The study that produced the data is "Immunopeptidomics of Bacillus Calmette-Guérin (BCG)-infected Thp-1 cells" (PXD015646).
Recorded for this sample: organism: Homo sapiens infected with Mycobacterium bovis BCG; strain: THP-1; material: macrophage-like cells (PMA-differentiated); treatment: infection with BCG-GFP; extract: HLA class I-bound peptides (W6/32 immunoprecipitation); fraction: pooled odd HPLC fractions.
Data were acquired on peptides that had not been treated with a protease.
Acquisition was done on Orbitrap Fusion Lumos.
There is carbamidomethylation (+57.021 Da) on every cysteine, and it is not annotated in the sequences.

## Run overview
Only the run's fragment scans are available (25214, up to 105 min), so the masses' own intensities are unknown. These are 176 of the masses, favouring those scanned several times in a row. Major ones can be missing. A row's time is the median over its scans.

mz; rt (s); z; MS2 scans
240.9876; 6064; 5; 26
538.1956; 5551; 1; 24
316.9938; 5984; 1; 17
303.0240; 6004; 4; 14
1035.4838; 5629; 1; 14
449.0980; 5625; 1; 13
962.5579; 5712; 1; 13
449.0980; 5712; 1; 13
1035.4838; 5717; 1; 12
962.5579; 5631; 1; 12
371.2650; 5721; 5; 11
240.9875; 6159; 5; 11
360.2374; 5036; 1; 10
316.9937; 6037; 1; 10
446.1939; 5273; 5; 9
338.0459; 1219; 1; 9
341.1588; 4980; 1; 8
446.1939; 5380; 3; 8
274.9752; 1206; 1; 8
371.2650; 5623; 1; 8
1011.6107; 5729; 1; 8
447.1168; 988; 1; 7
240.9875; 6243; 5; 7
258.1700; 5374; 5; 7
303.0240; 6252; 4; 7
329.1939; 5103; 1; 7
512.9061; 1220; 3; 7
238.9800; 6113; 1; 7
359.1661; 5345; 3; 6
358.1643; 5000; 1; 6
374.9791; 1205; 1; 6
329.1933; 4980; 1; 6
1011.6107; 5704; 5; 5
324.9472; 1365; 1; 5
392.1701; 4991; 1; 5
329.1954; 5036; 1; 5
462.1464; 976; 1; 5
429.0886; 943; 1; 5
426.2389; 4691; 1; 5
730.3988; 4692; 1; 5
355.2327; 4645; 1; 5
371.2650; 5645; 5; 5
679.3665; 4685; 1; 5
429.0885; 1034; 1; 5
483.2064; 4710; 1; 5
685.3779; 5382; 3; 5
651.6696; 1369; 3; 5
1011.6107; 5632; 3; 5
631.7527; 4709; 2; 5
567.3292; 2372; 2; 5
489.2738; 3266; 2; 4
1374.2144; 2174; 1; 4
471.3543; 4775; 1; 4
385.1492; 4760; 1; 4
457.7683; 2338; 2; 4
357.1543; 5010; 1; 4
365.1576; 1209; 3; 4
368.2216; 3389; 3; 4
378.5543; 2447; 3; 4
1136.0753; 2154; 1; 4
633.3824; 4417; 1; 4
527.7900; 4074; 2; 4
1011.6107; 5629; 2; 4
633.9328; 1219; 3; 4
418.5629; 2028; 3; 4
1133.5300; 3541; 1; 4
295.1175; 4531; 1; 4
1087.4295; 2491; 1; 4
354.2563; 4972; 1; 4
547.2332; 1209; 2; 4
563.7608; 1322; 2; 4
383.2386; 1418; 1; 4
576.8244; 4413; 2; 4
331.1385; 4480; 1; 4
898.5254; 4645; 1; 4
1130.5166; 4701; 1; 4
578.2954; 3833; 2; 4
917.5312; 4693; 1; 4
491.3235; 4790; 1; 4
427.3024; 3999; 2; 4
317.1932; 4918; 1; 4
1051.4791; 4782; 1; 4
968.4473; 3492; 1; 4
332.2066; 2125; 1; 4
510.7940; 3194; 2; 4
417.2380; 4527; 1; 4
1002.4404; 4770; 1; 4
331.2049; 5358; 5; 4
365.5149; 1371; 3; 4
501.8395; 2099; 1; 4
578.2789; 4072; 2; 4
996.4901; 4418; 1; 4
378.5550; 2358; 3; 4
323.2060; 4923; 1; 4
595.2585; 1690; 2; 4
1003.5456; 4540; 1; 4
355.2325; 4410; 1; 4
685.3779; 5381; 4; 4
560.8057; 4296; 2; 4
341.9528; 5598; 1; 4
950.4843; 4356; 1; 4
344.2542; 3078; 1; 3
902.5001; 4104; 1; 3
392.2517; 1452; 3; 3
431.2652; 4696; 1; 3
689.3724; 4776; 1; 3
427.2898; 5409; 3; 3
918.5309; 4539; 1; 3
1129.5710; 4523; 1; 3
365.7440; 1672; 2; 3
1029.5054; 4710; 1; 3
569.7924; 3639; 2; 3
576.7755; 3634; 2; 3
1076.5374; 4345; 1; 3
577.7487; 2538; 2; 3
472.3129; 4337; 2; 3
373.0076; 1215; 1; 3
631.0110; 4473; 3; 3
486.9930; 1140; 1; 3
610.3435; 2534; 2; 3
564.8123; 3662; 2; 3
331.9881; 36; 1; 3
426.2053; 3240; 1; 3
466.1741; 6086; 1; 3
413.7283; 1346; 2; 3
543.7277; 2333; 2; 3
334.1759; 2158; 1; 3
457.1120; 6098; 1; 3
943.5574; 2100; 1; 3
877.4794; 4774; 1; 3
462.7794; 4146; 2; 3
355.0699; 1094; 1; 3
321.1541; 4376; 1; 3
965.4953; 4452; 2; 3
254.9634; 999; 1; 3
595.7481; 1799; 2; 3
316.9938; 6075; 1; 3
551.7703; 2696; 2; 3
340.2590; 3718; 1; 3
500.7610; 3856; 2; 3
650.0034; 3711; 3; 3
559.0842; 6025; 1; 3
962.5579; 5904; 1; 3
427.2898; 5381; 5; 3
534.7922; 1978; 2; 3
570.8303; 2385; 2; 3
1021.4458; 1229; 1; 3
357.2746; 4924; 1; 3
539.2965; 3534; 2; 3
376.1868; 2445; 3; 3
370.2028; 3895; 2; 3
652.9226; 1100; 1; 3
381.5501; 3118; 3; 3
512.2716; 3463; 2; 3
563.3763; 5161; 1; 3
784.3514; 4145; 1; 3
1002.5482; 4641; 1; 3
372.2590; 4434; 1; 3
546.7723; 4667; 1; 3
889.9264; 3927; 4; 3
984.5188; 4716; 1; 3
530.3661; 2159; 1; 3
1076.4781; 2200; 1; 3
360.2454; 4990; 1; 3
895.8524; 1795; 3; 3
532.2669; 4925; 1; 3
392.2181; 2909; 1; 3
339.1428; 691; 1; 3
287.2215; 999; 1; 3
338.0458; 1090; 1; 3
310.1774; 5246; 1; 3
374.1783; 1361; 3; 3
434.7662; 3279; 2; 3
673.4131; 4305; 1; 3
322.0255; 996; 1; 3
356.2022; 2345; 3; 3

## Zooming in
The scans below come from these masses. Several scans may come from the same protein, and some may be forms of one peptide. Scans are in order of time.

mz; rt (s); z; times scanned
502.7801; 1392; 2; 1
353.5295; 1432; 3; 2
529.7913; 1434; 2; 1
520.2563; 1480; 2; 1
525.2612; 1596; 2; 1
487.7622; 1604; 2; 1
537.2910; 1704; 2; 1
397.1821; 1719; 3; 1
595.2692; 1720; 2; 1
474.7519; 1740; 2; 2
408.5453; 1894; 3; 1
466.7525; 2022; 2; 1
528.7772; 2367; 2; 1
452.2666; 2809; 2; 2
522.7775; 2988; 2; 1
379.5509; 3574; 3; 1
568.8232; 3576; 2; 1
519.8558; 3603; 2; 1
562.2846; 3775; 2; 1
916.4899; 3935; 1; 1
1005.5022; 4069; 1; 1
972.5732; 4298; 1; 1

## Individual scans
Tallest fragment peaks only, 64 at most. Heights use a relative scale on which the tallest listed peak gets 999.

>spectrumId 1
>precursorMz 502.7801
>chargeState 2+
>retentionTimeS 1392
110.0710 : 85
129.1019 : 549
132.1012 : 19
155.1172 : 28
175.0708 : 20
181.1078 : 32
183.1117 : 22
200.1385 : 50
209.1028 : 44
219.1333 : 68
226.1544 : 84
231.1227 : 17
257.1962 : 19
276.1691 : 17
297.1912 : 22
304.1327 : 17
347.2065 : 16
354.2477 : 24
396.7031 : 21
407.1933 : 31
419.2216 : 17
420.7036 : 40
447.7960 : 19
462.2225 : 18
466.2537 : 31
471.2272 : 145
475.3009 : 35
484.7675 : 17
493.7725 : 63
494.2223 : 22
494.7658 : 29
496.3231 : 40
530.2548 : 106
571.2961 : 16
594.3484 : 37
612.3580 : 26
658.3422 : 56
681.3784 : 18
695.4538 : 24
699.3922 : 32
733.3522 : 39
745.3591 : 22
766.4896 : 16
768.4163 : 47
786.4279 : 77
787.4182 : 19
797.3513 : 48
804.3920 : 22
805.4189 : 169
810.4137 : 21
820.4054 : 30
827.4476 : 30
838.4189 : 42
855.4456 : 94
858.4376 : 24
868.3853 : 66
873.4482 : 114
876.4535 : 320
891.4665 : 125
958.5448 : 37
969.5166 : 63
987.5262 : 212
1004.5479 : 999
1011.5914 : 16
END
Rank 1: KAFKHSSSL
P(correct): 99%
Lower-ranked matches: n/a
Protein: Zinc finger protein 675 (ZNF675, Q8TD23, Homo sapiens)
Assigned peaks: y1 (132.1012), y2 (219.1333), y5 (530.2548), y7 (805.4189), y8 (876.4535), b2 (200.1385), b3 (347.2065), b4 (475.3009), b5 (612.3580), b6 (699.3922), b7 (786.4279), b8 (873.4482), y8-H2O (858.4376), b2-NH3 (183.1117), b5-H2O (594.3484), b6-H2O (681.3784), b7-H2O (768.4163), b8-H2O (855.4456), p-H2O++ (493.7725), p (1004.5479), imm. H (110.0710)

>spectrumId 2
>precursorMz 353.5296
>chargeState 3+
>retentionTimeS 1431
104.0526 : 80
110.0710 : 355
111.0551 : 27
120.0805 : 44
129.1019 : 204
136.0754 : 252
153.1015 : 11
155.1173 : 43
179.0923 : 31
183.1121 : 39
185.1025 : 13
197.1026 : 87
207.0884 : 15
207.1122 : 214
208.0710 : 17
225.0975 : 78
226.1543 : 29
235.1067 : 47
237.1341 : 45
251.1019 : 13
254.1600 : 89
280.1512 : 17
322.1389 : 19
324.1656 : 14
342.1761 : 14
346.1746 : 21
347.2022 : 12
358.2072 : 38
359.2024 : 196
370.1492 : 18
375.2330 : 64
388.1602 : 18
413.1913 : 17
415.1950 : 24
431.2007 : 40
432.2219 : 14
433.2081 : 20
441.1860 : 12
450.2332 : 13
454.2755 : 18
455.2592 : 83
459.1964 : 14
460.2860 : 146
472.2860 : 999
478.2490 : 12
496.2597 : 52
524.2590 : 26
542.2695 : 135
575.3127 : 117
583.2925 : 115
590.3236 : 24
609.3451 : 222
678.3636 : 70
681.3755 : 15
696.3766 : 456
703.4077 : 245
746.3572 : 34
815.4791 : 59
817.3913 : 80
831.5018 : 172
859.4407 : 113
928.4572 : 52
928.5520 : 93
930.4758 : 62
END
Rank 1: KAYSHPRSL
P(correct): 99%
Lower-ranked matches: n/a
Protein: Zinc finger protein 426 (ZNF426, Q9BUY5, Homo sapiens)
Assigned peaks: y3 (375.2330), y4 (472.2860), y5 (609.3451), y6 (696.3766), y7 (859.4407), y8 (930.4758), b4 (450.2332), y3-NH3 (358.2072), y4-H2O (454.2755), y4-NH3 (455.2592), y6-H2O (678.3636), b2-NH3 (183.1121), b3-NH3 (346.1746), b4-H2O (432.2219), b4-NH3 (433.2081), int. SH-CO (197.1026), int. SH-H2O (207.0884), int. AY-CO (207.1122), int. SH (225.0975), int. AY (235.1067), int. YS (251.1019), int. PR (254.1600), int. AYS (322.1389), int. YSH-H2O (370.1492), int. YSH (388.1602), int. AYSH (459.1964), int. SHPR (478.2490), imm. H (110.0710), imm. Y (136.0754)

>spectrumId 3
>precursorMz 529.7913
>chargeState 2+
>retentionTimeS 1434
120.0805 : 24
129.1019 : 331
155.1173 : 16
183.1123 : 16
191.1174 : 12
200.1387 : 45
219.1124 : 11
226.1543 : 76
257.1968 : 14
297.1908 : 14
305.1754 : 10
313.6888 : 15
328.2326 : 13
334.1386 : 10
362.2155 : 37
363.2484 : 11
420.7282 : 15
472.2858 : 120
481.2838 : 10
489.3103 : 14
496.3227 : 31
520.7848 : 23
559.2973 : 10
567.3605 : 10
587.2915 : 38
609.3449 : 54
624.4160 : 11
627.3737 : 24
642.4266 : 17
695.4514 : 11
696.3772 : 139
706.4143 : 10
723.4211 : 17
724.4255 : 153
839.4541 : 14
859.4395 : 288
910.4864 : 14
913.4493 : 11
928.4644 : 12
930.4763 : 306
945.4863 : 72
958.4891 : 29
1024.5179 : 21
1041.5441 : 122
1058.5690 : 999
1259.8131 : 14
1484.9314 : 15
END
Same neutral mass as scan 2, in a different charge state and at about the same time. Recurring here: scan 2's y4, y5, y6, y7 and y8.
Rank 1: KAYSHPRSL
P(correct): 99%
Lower-ranked matches: n/a
Protein: Zinc finger protein 426 (ZNF426, Q9BUY5, Homo sapiens)
Assigned peaks: y4 (472.2858), y5 (609.3449), y5++ (305.1754), y6 (696.3772), y7 (859.4395), y8 (930.4763), b2 (200.1387), b5 (587.2915), b7++ (420.7282), y8-NH3 (913.4493), b2-NH3 (183.1123), a5 (559.2973), p-H2O++ (520.7848), p (1058.5690)

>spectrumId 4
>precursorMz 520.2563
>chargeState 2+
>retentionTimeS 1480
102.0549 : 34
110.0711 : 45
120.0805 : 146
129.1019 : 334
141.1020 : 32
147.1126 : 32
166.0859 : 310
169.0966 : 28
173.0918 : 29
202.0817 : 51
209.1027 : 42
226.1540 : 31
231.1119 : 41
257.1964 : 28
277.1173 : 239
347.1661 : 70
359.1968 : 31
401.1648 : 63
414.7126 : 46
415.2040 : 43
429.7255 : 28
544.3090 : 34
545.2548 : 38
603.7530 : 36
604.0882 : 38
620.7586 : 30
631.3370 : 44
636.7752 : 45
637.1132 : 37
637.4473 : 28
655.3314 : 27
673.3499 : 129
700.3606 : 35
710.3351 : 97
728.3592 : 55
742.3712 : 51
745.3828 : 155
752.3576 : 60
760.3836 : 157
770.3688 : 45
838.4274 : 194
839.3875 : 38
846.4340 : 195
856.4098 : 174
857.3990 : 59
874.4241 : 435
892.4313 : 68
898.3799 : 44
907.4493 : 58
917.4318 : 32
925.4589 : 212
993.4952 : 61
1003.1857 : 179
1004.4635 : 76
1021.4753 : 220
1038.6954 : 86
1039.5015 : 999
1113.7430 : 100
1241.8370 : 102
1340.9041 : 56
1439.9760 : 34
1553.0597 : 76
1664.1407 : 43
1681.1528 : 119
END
Rank 1: NSKKSEAEF
P(correct): 99%
Lower-ranked matches: n/a
Protein: Transcription elongation factor SPT6 (SUPT6H, Q7KZ85, Homo sapiens)
Assigned peaks: y1 (166.0859), y6 (710.3351), y7 (838.4274), y8 (925.4589), b2 (202.0817), b7 (745.3828), b8 (874.4241), y2-H2O (277.1173), y8-H2O (907.4493), b7-NH3 (728.3592), b8-H2O (856.4098), b8-NH3 (857.3990), a8 (846.4340), p (1039.5015), imm. E (102.0549), imm. F (120.0805)

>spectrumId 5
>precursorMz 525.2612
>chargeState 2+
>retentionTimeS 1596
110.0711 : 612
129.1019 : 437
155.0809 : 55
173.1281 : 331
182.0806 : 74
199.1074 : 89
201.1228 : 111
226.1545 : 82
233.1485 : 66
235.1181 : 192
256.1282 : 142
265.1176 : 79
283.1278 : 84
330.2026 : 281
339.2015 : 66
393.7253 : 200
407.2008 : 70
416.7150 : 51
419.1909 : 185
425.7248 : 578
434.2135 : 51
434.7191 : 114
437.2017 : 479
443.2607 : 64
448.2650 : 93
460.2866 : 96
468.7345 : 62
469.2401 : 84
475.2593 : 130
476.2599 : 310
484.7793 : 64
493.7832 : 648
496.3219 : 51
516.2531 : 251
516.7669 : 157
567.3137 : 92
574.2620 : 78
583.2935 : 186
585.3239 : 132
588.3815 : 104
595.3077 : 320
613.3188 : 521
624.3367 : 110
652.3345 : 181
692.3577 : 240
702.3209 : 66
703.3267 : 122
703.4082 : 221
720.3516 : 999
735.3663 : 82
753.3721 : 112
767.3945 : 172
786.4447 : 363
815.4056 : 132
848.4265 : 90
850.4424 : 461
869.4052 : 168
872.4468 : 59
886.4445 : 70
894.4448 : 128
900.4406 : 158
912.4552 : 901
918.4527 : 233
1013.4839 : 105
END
Rank 1: HPIQHPGTY
P(correct): 99%
Lower-ranked matches: n/a
Protein: Zinc finger protein 658 (ZNF658, Q5TYW1, Homo sapiens) (or a close relative)
Assigned peaks: y1 (182.0806), y2 (283.1278), y4 (437.2017), y5 (574.2620), y6 (702.3209), y7 (815.4056), y8 (912.4552), b2 (235.1181), b4 (476.2599), b5 (613.3188), b7 (767.3945), b8++ (434.7191), y2-H2O (265.1176), y4-H2O (419.1909), y8-H2O (894.4448), b5-H2O (595.3077), b6-H2O (692.3577), a4 (448.2650), a5 (585.3239), p-H2O++ (516.2531), int. PG (155.0809), int. PGT (256.1282), int. PIQ (339.2015), imm. H (110.0711)

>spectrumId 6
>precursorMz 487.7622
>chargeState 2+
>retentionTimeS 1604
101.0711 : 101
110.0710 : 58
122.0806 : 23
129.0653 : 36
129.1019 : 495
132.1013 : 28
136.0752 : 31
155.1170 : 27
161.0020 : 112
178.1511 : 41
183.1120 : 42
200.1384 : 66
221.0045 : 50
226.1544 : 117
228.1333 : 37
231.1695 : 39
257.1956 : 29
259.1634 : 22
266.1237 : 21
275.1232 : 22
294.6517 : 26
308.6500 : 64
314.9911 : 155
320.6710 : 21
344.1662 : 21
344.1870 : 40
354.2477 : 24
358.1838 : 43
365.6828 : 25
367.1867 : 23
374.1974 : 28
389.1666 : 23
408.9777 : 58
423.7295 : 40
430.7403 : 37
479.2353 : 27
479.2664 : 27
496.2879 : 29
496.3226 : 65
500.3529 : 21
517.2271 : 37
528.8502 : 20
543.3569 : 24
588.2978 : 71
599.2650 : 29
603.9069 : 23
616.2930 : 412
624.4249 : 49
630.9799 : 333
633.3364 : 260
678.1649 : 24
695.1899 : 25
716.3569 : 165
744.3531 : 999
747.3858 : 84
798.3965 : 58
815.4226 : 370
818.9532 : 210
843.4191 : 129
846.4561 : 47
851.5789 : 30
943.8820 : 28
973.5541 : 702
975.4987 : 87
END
Rank 1: GAVNHHQVL
P(correct): 99%
Lower-ranked matches: n/a
Protein: Tetraspanin-31 (TSPAN31, Q12999, Homo sapiens)
Assigned peaks: y1 (132.1013), y2 (231.1695), y4 (496.2879), y6 (747.3858), y6++ (374.1974), y7 (846.4561), y7++ (423.7295), b2 (129.0653), b3 (228.1333), b5 (479.2353), b6 (616.2930), b6++ (308.6500), b7 (744.3531), b8 (843.4191), y6-NH3++ (365.6828), b6-NH3 (599.2650), a2 (101.0711), a3 (200.1384), a6 (588.2978), a7 (716.3569), a8 (815.4226), int. HQ (266.1237), int. HH (275.1232), int. NHH (389.1666), int. NHHQ (517.2271), imm. H (110.0710)

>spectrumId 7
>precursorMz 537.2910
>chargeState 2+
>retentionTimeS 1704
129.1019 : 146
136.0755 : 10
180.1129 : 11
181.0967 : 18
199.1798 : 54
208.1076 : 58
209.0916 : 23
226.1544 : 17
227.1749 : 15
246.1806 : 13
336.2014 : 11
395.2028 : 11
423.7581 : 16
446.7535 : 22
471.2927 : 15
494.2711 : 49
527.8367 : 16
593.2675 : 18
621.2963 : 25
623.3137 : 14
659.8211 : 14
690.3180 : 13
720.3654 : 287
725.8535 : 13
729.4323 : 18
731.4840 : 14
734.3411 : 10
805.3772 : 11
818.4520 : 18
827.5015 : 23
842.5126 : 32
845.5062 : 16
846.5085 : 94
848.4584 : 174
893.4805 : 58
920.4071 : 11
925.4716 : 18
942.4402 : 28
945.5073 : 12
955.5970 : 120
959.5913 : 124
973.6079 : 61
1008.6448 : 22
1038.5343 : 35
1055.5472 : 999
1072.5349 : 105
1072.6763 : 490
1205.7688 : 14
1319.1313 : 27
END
Rank 1: QPKPEVRGY
P(correct): 99%
Lower-ranked matches: n/a
Protein: Zinc finger and BTB domain-containing protein 11 (ZBTB11, O95625, Homo sapiens)
Assigned peaks: y3 (395.2028), y4 (494.2711), y5 (623.3137), y6 (720.3654), y7 (848.4584), y8 (945.5073), b8++ (446.7535), b2-H2O (208.1076), b2-NH3 (209.0916), b3-H2O (336.2014), b7-NH3 (818.4520), imm. Y (136.0755)

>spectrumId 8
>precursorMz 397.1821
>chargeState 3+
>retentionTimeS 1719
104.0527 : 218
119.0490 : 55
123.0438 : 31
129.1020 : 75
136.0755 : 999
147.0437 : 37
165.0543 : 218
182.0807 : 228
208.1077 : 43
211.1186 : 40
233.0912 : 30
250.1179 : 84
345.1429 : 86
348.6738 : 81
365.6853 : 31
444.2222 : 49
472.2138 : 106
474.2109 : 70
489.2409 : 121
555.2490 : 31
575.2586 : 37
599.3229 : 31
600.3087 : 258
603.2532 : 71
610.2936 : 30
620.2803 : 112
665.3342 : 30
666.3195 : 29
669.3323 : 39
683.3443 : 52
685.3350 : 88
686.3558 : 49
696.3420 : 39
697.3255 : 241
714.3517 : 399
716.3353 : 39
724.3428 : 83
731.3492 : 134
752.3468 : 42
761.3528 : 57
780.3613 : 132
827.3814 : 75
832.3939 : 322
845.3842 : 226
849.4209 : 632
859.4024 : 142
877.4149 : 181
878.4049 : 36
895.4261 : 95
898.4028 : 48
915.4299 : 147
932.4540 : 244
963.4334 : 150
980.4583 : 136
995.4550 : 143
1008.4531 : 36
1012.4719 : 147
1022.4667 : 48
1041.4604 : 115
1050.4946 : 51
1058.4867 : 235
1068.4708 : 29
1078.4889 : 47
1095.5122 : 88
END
Rank 1: MARDEKNYY
P(correct): 99%
Lower-ranked matches: n/a
Protein: Nucleolar protein 16 (NOP16, Q9Y3C1, Homo sapiens)
Assigned peaks: y1 (182.0807), y2 (345.1429), y8 (1058.4867), b4 (474.2109), b5 (603.2532), b6 (731.3492), b7 (845.3842), b8 (1008.4531), y8-NH3 (1041.4604), b7-H2O (827.3814), a5 (575.2586), a8 (980.4583), int. ARDE (472.2138), imm. M (104.0527), imm. Y (136.0755)

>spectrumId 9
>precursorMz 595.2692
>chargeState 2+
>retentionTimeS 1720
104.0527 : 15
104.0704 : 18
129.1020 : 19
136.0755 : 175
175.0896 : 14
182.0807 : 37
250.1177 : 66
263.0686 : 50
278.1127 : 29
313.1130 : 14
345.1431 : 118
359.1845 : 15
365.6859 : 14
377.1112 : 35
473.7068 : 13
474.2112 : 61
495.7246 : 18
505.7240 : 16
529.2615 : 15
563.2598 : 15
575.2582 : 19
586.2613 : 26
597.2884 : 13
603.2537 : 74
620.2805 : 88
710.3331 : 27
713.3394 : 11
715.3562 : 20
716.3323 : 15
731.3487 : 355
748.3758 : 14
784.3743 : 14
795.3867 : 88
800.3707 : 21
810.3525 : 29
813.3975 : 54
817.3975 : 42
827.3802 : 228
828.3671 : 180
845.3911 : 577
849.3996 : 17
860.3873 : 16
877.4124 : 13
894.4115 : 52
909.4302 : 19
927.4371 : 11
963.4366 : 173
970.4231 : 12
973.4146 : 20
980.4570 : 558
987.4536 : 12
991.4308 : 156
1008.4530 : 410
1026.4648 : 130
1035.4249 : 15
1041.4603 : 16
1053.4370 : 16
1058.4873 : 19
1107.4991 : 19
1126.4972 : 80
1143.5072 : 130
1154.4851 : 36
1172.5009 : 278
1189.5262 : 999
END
The same neutral mass as scan 8, at another charge and at about the same time. Shared peaks include scan 8's b4, b5, b6, b7, b8, y1, y2 and y8.
Rank 1: MARDEKNYY
P(correct): 99%
Lower-ranked matches: n/a
Protein: Nucleolar protein 16 (NOP16, Q9Y3C1, Homo sapiens)
Assigned peaks: y1 (182.0807), y2 (345.1431), y7 (987.4536), y8 (1058.4873), b3 (359.1845), b4 (474.2112), b5 (603.2537), b6 (731.3487), b7 (845.3911), b8 (1008.4530), y7-NH3 (970.4231), y8-NH3 (1041.4603), b6-H2O (713.3394), b7-H2O (827.3802), b7-NH3 (828.3671), b8-NH3 (991.4308), b8-H2O++ (495.7246), a2 (175.0896), a5 (575.2582), a7 (817.3975), a8 (980.4570), p-H2O++ (586.2613), p (1189.5262), int. NY-CO (250.1177), int. NY (278.1127), imm. M (104.0527), imm. Y (136.0755)

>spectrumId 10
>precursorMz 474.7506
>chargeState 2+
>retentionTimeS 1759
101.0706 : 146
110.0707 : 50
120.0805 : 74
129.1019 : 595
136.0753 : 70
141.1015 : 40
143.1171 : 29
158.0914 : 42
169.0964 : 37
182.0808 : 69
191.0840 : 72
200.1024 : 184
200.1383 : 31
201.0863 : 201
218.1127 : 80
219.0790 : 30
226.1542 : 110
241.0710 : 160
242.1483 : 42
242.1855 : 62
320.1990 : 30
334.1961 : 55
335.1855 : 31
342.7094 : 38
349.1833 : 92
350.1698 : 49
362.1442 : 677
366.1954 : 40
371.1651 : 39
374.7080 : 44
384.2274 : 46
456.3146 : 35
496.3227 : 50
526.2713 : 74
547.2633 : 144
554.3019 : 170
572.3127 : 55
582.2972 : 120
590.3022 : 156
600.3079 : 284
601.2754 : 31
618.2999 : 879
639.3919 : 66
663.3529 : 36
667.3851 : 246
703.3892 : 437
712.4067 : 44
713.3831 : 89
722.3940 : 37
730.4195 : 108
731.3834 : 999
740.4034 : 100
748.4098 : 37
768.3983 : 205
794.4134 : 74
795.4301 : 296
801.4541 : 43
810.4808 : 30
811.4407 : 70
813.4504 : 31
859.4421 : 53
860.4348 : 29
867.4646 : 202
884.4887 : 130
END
Rank 1: M[Oxidation]ATRAALQA
P(correct): 99%
Lower-ranked matches: n/a
Protein: Transforming protein RhoA (RHOA, P61586, Homo sapiens)
Assigned peaks: y2 (218.1127), y7 (730.4195), y8 (801.4541), b2 (219.0790), b5 (547.2633), b6 (618.2999), b7 (731.3834), b7++ (366.1954), b8 (859.4421), y2-H2O (200.1024), y2-NH3 (201.0863), y7-H2O (712.4067), b6-CH4SO (554.3019), b6-NH3 (601.2754), b7-CH4SO (667.3851), a2 (191.0840), a6 (590.3022), a7 (703.3892), imm. Q (101.0706)

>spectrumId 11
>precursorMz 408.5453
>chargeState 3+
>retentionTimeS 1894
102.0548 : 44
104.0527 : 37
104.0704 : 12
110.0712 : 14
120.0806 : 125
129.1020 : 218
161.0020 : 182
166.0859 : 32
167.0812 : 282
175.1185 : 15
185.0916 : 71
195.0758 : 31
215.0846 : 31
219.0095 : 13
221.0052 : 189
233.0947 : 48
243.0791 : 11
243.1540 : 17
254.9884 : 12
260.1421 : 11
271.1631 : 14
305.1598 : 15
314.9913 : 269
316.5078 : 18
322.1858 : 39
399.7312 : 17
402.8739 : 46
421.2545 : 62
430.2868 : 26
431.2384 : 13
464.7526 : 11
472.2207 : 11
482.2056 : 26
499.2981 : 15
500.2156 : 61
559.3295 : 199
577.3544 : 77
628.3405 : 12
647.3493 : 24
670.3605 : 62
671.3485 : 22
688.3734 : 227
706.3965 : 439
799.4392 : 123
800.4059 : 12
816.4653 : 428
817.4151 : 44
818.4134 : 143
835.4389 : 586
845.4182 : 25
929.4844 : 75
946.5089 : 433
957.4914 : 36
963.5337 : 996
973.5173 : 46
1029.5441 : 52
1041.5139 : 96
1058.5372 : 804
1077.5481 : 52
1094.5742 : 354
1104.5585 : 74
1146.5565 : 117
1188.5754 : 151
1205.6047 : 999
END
Rank 1: EMKEERVRF
P(correct): 99%
Lower-ranked matches: n/a
Protein: Small kinetochore-associated protein (KNSTRN, Q9Y448, Homo sapiens)
Assigned peaks: y1 (166.0859), y2 (322.1858), y3 (421.2545), y4 (577.3544), y5 (706.3965), y6 (835.4389), y7 (963.5337), y8 (1094.5742), b8 (1058.5372), y2-NH3 (305.1598), y6-NH3 (818.4134), y7-NH3 (946.5089), y8-NH3 (1077.5481), b2-H2O (243.0791), b4-H2O (500.2156), b8-NH3 (1041.5139), a1 (102.0548), a2 (233.0947), int. MK (260.1421), imm. M (104.0527), imm. F (120.0806)

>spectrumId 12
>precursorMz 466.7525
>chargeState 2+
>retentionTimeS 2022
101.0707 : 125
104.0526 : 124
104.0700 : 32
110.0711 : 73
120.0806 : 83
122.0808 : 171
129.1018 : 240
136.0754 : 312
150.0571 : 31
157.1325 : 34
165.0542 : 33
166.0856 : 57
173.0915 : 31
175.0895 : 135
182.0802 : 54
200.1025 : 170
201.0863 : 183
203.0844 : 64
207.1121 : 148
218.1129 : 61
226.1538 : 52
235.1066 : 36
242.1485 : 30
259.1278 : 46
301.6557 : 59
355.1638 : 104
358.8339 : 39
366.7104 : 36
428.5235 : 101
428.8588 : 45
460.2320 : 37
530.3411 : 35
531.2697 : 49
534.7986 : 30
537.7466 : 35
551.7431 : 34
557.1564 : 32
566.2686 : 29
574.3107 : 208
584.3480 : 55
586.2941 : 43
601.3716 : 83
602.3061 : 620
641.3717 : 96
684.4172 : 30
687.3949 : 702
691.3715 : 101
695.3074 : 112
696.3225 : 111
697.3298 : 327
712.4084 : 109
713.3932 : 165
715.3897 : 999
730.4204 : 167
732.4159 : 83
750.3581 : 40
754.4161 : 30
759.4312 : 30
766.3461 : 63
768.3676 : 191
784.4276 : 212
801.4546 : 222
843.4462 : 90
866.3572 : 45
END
Relative to scan 10, this peptide measures about 16.00 Da lighter. Recurring here: scan 10's y2, y7 and y8. Shifted by that mass: scan 10's b2 to 203.0844, b5 to 531.2697, b6 to 602.3061, b7 to 715.3897, b8 to 843.4462.
Rank 1: MATRAALQA
P(correct): 99%
Lower-ranked matches: n/a
Protein: Transforming protein RhoA (RHOA, P61586, Homo sapiens)
Assigned peaks: y2 (218.1129), y7 (730.4204), y8 (801.4546), b2 (203.0844), b4 (460.2320), b5 (531.2697), b6 (602.3061), b6++ (301.6557), b7 (715.3897), b8 (843.4462), y2-H2O (200.1025), y2-NH3 (201.0863), y7-H2O (712.4084), y7-NH3 (713.3932), y8-NH3 (784.4276), a2 (175.0895), a6 (574.3107), a7 (687.3949), int. AT (173.0915), int. LQ (242.1485), imm. Q (101.0707), imm. M (104.0526)

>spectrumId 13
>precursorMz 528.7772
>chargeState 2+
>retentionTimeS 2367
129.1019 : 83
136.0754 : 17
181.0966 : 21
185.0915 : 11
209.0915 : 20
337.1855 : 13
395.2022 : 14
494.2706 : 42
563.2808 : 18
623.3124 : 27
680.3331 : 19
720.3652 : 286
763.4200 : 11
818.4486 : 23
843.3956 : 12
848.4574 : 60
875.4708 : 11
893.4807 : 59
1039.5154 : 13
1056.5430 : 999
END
Compared with scan 7, the neutral mass is about 17.03 Da lighter. Recurring here: scan 7's y3, y4, y5, y6 and y7.
Rank 1: [Gln->pyro-Glu]-QPKPEVRGY
P(correct): 99%
Lower-ranked matches: n/a
Protein: Zinc finger and BTB domain-containing protein 11 (ZBTB11, O95625, Homo sapiens)
Assigned peaks: y3 (395.2022), y4 (494.2706), y5 (623.3124), y6 (720.3652), y7 (848.4574), b2 (209.0915), b3 (337.1855), b5 (563.2808), b7 (818.4486), b8 (875.4708), a2 (181.0966), p (1056.5430), imm. Y (136.0754)

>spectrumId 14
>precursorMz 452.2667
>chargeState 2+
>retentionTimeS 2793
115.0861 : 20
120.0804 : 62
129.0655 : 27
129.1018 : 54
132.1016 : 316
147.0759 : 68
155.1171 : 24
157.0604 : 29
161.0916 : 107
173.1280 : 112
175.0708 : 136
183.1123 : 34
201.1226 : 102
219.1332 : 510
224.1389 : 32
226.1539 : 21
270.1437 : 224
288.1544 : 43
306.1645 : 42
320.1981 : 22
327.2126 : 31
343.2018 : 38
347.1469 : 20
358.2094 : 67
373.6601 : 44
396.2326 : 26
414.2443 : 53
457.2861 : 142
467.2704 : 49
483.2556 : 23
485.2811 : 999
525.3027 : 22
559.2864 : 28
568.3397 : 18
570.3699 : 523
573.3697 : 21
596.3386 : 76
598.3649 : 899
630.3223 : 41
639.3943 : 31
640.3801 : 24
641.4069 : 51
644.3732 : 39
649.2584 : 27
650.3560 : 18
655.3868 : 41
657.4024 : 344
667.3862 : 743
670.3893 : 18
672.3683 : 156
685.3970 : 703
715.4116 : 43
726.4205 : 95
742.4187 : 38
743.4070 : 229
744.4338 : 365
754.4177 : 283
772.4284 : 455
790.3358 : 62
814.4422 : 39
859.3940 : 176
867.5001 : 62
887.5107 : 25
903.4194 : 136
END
Rank 1: RAVSALSSL
P(correct): 98%
Lower-ranked matches: n/a
Protein: Putative solute carrier family 22 member 31 (SLC22A31, A6NKX4, Homo sapiens)
Assigned peaks: y1 (132.1016), y2 (219.1332), y3 (306.1645), b3 (327.2126), b4 (414.2443), b5 (485.2811), b6 (598.3649), b7 (685.3970), b7++ (343.2018), b8 (772.4284), y2-H2O (201.1226), y3-H2O (288.1544), b4-H2O (396.2326), b5-H2O (467.2704), b7-H2O (667.3862), b8-H2O (754.4177), a5 (457.2861), a6 (570.3699), a7 (657.4024), a8 (744.4338), int. SS-CO (147.0759), int. SS-H2O (157.0604), int. SS (175.0708)

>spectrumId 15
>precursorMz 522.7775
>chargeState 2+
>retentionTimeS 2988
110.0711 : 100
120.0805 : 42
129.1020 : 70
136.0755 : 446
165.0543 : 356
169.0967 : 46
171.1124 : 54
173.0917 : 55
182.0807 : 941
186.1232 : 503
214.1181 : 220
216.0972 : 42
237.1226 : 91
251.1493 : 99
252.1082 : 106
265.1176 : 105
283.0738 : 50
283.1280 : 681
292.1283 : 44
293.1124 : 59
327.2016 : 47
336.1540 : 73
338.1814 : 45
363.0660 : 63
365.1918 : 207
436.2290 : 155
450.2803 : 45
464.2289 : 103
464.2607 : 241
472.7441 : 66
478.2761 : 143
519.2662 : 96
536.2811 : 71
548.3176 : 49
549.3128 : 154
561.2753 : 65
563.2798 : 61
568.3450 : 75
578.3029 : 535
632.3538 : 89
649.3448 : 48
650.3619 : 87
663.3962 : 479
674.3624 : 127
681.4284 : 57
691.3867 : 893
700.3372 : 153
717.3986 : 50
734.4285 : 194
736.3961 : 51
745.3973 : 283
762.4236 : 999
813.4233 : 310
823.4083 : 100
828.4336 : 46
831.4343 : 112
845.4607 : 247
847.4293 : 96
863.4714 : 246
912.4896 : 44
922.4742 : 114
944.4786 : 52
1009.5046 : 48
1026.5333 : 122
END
Rank 1: NVIHNLATY
P(correct): 99%
Lower-ranked matches: n/a
Protein: ORM1-like protein 2 (ORMDL2, Q53FV1, Homo sapiens)
Assigned peaks: y1 (182.0807), y2 (283.1280), y7 (831.4343), b2 (214.1181), b3 (327.2016), b4 (464.2607), b5 (578.3029), b6 (691.3867), b7 (762.4236), b8 (863.4714), y2-H2O (265.1176), y3-H2O (336.1540), y5-H2O (563.2798), y6-H2O (700.3372), y7-H2O (813.4233), y8-H2O (912.4896), b5-NH3 (561.2753), b6-NH3 (674.3624), b7-NH3 (745.3973), b8-H2O (845.4607), a2 (186.1232), a6 (663.3962), a7 (734.4285), int. AT (173.0917), int. IH (251.1493), int. HN (252.1082), int. IHN (365.1918), int. HNLA (436.2290), int. IHNL (478.2761), imm. H (110.0711), imm. Y (136.0755)

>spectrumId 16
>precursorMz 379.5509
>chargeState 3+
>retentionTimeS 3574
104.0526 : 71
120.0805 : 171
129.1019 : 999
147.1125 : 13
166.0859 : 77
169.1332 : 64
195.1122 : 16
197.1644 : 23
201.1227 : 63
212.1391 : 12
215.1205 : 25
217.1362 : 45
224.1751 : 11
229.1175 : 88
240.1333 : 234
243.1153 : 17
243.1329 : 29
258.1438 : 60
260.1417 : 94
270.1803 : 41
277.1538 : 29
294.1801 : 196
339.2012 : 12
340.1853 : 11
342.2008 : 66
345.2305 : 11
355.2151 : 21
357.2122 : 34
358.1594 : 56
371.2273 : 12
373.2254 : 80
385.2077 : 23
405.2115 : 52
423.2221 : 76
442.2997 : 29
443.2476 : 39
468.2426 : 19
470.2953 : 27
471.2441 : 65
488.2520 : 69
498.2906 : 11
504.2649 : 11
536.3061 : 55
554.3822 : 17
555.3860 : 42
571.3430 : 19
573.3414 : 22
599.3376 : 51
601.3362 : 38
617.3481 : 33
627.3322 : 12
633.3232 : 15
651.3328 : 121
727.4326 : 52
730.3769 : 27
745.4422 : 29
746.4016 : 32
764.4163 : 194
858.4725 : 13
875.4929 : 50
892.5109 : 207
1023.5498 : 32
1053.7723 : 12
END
Rank 1: IMKIDIEKF
P(correct): 99%
Lower-ranked matches: n/a
Protein: Transcription elongation factor SPT6 (SUPT6H, Q7KZ85, Homo sapiens)
Assigned peaks: y1 (166.0859), y2 (294.1801), y3 (423.2221), y4 (536.3061), y5 (651.3328), y6 (764.4163), y7 (892.5109), y8 (1023.5498), b3 (373.2254), b5 (601.3362), y2-NH3 (277.1538), y3-H2O (405.2115), y4-NH3++ (260.1417), y5-H2O (633.3232), y6-H2O (746.4016), y7-NH3 (875.4929), b3-H2O (355.2151), a2 (217.1362), a3 (345.2305), a5 (573.3414), int. IDI (342.2008), int. KID (357.2122), int. DIE (358.1594), int. IEK (371.2273), int. KIDI (470.2953), int. IDIE (471.2441), int. MKID (488.2520), imm. M (104.0526), imm. F (120.0805)

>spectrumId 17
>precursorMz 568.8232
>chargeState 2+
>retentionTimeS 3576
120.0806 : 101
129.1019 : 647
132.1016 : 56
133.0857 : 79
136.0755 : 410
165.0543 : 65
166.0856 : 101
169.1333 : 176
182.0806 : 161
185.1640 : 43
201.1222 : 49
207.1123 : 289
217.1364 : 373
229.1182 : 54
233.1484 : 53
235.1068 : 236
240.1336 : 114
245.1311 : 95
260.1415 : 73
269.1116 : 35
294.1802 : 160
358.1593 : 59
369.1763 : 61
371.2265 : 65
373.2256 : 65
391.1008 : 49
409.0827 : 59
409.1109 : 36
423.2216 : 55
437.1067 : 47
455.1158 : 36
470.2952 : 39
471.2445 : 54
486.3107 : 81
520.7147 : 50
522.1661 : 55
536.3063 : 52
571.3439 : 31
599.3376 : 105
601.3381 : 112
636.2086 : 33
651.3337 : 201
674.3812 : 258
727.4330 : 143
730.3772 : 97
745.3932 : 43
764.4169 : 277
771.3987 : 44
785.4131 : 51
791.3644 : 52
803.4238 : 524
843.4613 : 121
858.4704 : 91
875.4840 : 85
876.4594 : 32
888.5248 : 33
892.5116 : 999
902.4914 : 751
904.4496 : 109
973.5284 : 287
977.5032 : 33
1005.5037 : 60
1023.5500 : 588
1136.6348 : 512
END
The same neutral mass as scan 16, in a different charge state and at about the same time. Shared peaks include scan 16's y1, y2, y3, y4, y5, y6, y7 and y8.
Rank 1: IMKIDIEKF
P(correct): 99%
Lower-ranked matches: n/a
Protein: Transcription elongation factor SPT6 (SUPT6H, Q7KZ85, Homo sapiens)
Assigned peaks: y1 (166.0856), y2 (294.1802), y3 (423.2216), y4 (536.3063), y5 (651.3337), y6 (764.4169), y7 (892.5116), y8 (1023.5500), b2 (245.1311), b3 (373.2256), b4 (486.3107), b5 (601.3381), b7 (843.4613), y4-NH3++ (260.1415), y7-NH3 (875.4840), a2 (217.1364), p (1136.6348), int. DIE (358.1593), int. IEK (371.2265), int. KIDI (470.2952), int. IDIE (471.2445), imm. F (120.0806)
Likely co-fragmented peptide: YAVEGRDLTL, charge 2, m/z 568.80; its peaks: y1 (132.1016), y2 (233.1484), b2 (235.1068), y6 (674.3812), b7 (791.3644), y7 (803.4238), y8 (902.4914), b8 (904.4496), y9 (973.5284), b9 (1005.5037)

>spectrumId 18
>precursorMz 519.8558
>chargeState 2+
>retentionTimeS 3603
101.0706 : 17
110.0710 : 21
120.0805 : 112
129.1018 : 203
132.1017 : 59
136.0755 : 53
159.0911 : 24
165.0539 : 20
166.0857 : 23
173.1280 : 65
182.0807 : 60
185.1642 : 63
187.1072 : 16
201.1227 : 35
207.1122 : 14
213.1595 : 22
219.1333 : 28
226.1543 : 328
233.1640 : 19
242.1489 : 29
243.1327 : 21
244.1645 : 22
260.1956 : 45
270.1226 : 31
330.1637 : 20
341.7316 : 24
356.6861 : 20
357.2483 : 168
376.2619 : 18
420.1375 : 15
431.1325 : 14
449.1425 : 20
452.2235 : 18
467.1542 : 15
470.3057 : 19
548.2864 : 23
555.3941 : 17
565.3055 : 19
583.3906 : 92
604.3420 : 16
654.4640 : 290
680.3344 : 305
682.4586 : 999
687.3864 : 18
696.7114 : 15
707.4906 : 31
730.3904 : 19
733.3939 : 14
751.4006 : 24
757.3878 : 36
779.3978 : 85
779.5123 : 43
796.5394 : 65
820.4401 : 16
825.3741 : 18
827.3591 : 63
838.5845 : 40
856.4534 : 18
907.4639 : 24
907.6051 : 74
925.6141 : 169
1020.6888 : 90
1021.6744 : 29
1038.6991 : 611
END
Rank 1: SLIRLVPKL
P(correct): 98%
Lower-ranked matches: n/a
Protein: Huntingtin (HTT, P42858, Homo sapiens)
Assigned peaks: y1 (132.1017), y2 (260.1956), y3 (357.2483), y7 (838.5845), b2 (201.1227), b4 (470.3057), b5 (583.3906), b6 (682.4586), b6++ (341.7316), b7 (779.5123), b8 (907.6051), a2 (173.1280), a5 (555.3941), a6 (654.4640), p (1038.6991)

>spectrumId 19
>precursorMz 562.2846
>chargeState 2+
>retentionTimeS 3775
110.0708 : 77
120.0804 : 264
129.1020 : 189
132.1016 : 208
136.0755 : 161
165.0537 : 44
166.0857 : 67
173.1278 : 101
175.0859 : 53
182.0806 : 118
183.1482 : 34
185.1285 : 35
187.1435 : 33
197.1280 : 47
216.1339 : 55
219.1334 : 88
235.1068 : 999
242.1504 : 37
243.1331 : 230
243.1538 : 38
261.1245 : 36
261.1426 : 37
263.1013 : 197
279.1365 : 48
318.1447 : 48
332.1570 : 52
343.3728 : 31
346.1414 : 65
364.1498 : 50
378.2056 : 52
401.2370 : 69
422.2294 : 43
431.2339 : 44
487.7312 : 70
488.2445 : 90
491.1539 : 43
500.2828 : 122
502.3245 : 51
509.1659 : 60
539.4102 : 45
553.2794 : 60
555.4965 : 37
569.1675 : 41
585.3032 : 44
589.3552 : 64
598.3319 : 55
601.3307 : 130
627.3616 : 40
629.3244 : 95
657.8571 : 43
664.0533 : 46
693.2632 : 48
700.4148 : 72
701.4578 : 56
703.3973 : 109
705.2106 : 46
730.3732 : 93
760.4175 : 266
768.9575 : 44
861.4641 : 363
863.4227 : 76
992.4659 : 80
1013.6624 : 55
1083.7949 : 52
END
Rank 1: DFTGNSKLEL
P(correct): 99%
Lower-ranked matches: n/a
Protein: Neutrophil cytosol factor 4 (NCF4, Q15080, Homo sapiens)
Assigned peaks: y1 (132.1016), y2 (261.1426), y4 (502.3245), y5 (589.3552), y6 (703.3973), y7 (760.4175), y8 (861.4641), y8++ (431.2339), b2 (263.1013), b3 (364.1498), b8 (863.4227), b9 (992.4659), y2-H2O (243.1331), y8-H2O++ (422.2294), b3-H2O (346.1414), b9-H2O++ (487.7312), a2 (235.1068), p-H2O++ (553.2794), int. SK (216.1339), imm. F (120.0804)

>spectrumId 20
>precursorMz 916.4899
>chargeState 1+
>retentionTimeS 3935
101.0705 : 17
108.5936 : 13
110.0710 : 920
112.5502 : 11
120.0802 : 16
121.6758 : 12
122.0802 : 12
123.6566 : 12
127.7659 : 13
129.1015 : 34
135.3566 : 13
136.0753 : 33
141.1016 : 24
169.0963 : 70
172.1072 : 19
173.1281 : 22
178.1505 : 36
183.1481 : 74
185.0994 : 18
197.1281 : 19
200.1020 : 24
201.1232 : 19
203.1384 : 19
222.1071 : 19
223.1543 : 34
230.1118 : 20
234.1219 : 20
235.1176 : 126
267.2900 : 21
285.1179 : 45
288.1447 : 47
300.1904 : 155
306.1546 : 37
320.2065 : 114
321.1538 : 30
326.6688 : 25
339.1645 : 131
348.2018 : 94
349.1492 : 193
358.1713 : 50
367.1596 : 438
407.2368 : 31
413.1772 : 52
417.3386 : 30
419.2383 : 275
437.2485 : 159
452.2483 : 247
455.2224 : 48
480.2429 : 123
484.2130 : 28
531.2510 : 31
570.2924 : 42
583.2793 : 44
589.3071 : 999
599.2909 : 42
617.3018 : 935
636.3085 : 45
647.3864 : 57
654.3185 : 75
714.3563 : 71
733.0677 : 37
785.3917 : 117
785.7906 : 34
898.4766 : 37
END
Rank 1: [Gln->pyro-Glu]-QASPLHPAL
P(correct): 99%
Lower-ranked matches: n/a
Protein: Glycosylated lysosomal membrane protein (GLMP, Q8WWB7, Homo sapiens)
Assigned peaks: y2 (203.1384), y3 (300.1904), y4 (437.2485), y6 (647.3864), b4 (367.1596), b5 (480.2429), b6 (617.3018), b7 (714.3563), b8 (785.3917), y4-H2O (419.2383), b4-H2O (349.1492), b6-H2O (599.2909), a4 (339.1645), a5 (452.2483), a6 (589.3071), p-H2O (898.4766), int. PA-CO (141.1016), int. PA (169.0963), int. HP (235.1176), int. HPA (306.1546), int. PLH (348.2018), imm. Q (101.0705), imm. H (110.0710)

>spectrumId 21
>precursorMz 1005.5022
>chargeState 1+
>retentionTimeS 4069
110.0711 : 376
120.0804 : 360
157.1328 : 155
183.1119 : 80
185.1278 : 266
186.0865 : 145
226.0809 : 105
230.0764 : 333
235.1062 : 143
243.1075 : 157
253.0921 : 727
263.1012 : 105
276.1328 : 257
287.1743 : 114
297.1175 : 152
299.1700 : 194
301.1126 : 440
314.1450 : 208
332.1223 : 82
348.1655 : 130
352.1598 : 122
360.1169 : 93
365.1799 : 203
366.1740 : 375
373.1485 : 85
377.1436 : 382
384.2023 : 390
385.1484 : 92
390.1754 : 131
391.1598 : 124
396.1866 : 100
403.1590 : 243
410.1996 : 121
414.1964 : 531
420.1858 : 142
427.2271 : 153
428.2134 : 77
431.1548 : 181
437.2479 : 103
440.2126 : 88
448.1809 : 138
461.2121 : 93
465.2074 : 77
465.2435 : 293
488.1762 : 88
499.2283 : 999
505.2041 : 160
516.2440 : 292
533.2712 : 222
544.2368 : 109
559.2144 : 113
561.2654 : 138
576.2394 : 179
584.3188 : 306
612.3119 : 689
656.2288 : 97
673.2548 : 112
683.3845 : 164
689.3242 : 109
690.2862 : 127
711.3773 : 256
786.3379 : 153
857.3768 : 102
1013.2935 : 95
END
Rank 1: LANDFQNAL
P(correct): 99%
Lower-ranked matches: n/a
Protein: Protein odr-4 homolog (ODR4, Q5SWX8, Homo sapiens)
Assigned peaks: b2 (185.1278), b3 (299.1700), b4 (414.1964), b5 (561.2654), b6 (689.3242), y4-H2O (427.2271), y4-NH3 (428.2134), b4-H2O (396.1866), b5-NH3 (544.2368), b7-NH3 (786.3379), b8-NH3 (857.3768), a2 (157.1328), a5 (533.2712), imm. F (120.0804)

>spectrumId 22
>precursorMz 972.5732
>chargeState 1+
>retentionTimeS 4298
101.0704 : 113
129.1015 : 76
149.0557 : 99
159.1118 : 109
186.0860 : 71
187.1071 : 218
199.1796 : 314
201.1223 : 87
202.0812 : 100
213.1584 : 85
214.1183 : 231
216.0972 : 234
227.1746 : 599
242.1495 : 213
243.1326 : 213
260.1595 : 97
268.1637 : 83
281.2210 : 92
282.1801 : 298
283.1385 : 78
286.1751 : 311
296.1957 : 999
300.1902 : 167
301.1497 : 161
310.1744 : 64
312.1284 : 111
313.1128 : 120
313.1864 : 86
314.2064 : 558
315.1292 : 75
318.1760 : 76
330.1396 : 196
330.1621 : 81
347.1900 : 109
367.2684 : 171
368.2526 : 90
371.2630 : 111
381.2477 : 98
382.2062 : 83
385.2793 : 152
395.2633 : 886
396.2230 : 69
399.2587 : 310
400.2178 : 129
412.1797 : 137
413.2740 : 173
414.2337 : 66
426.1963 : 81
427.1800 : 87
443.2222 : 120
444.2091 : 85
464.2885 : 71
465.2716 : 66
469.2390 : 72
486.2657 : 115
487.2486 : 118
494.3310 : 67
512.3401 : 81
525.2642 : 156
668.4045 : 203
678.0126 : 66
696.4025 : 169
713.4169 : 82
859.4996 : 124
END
Rank 1: ILSVVNSQL
P(correct): 99%
Lower-ranked matches: n/a
Protein: Protein associated with UVRAG as autophagy enhancer (RUBCNL, Q9H714, Homo sapiens)
Assigned peaks: y2 (260.1595), y3 (347.1900), b2 (227.1746), b3 (314.2064), b4 (413.2740), b5 (512.3401), b7 (713.4169), y2-H2O (242.1495), y4-H2O (443.2222), y4-NH3 (444.2091), b4-H2O (395.2633), b5-H2O (494.3310), a2 (199.1796), a4 (385.2793), int. SVV-H2O (268.1637), int. LSV-H2O (282.1801), int. VNS-H2O (283.1385), int. SVV (286.1751), int. LSV (300.1902), int. VNS (301.1497), int. NSQ-H2O (312.1284), int. VVN (313.1864), int. NSQ (330.1396), int. LSVV (399.2587), int. SVVN (400.2178), imm. Q (101.0704)

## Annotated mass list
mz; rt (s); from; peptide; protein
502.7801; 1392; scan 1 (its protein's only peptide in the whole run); KAFKHSSSL; ZNF675 (rests on one peptide)
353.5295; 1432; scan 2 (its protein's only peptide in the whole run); KAYSHPRSL; ZNF426 (rests on one peptide)
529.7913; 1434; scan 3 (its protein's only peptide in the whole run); KAYSHPRSL; ZNF426 (rests on one peptide)
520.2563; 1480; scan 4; NSKKSEAEF; SUPT6H
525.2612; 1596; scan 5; HPIQHPGTY; ZNF658 (or a close relative)
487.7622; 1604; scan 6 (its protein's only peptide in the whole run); GAVNHHQVL; TSPAN31 (rests on one peptide)
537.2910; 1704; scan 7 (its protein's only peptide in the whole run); QPKPEVRGY; ZBTB11 (rests on one peptide)
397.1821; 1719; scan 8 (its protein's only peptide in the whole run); MARDEKNYY; NOP16 (rests on one peptide)
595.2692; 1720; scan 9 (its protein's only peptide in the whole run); MARDEKNYY; NOP16 (rests on one peptide)
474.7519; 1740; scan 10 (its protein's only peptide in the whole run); M[Oxidation]ATRAALQA; RHOA (rests on one peptide)
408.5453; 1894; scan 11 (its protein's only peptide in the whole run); EMKEERVRF; KNSTRN (rests on one peptide)
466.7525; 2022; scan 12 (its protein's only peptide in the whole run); MATRAALQA; RHOA (rests on one peptide)
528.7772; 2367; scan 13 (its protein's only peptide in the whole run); [Gln->pyro-Glu]-QPKPEVRGY; ZBTB11 (rests on one peptide)
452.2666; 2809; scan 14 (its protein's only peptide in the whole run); RAVSALSSL; SLC22A31 (rests on one peptide)
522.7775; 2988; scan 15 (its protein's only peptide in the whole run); NVIHNLATY; ORMDL2 (rests on one peptide)
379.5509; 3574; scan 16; IMKIDIEKF; SUPT6H
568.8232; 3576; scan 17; IMKIDIEKF; SUPT6H
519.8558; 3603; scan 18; SLIRLVPKL; HTT
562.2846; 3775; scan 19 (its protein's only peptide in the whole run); DFTGNSKLEL; NCF4 (rests on one peptide)
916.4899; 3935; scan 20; [Gln->pyro-Glu]-QASPLHPAL; GLMP
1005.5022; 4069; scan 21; LANDFQNAL; ODR4
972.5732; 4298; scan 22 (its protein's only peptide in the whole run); ILSVVNSQL; RUBCNL (rests on one peptide)

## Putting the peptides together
- Scans 4, 16 and 17: 2 peptides of Transcription elongation factor SPT6 (SUPT6H, Q7KZ85, Homo sapiens). These scans cover residues 895-903 and 1267-1275 of its 1726 residues.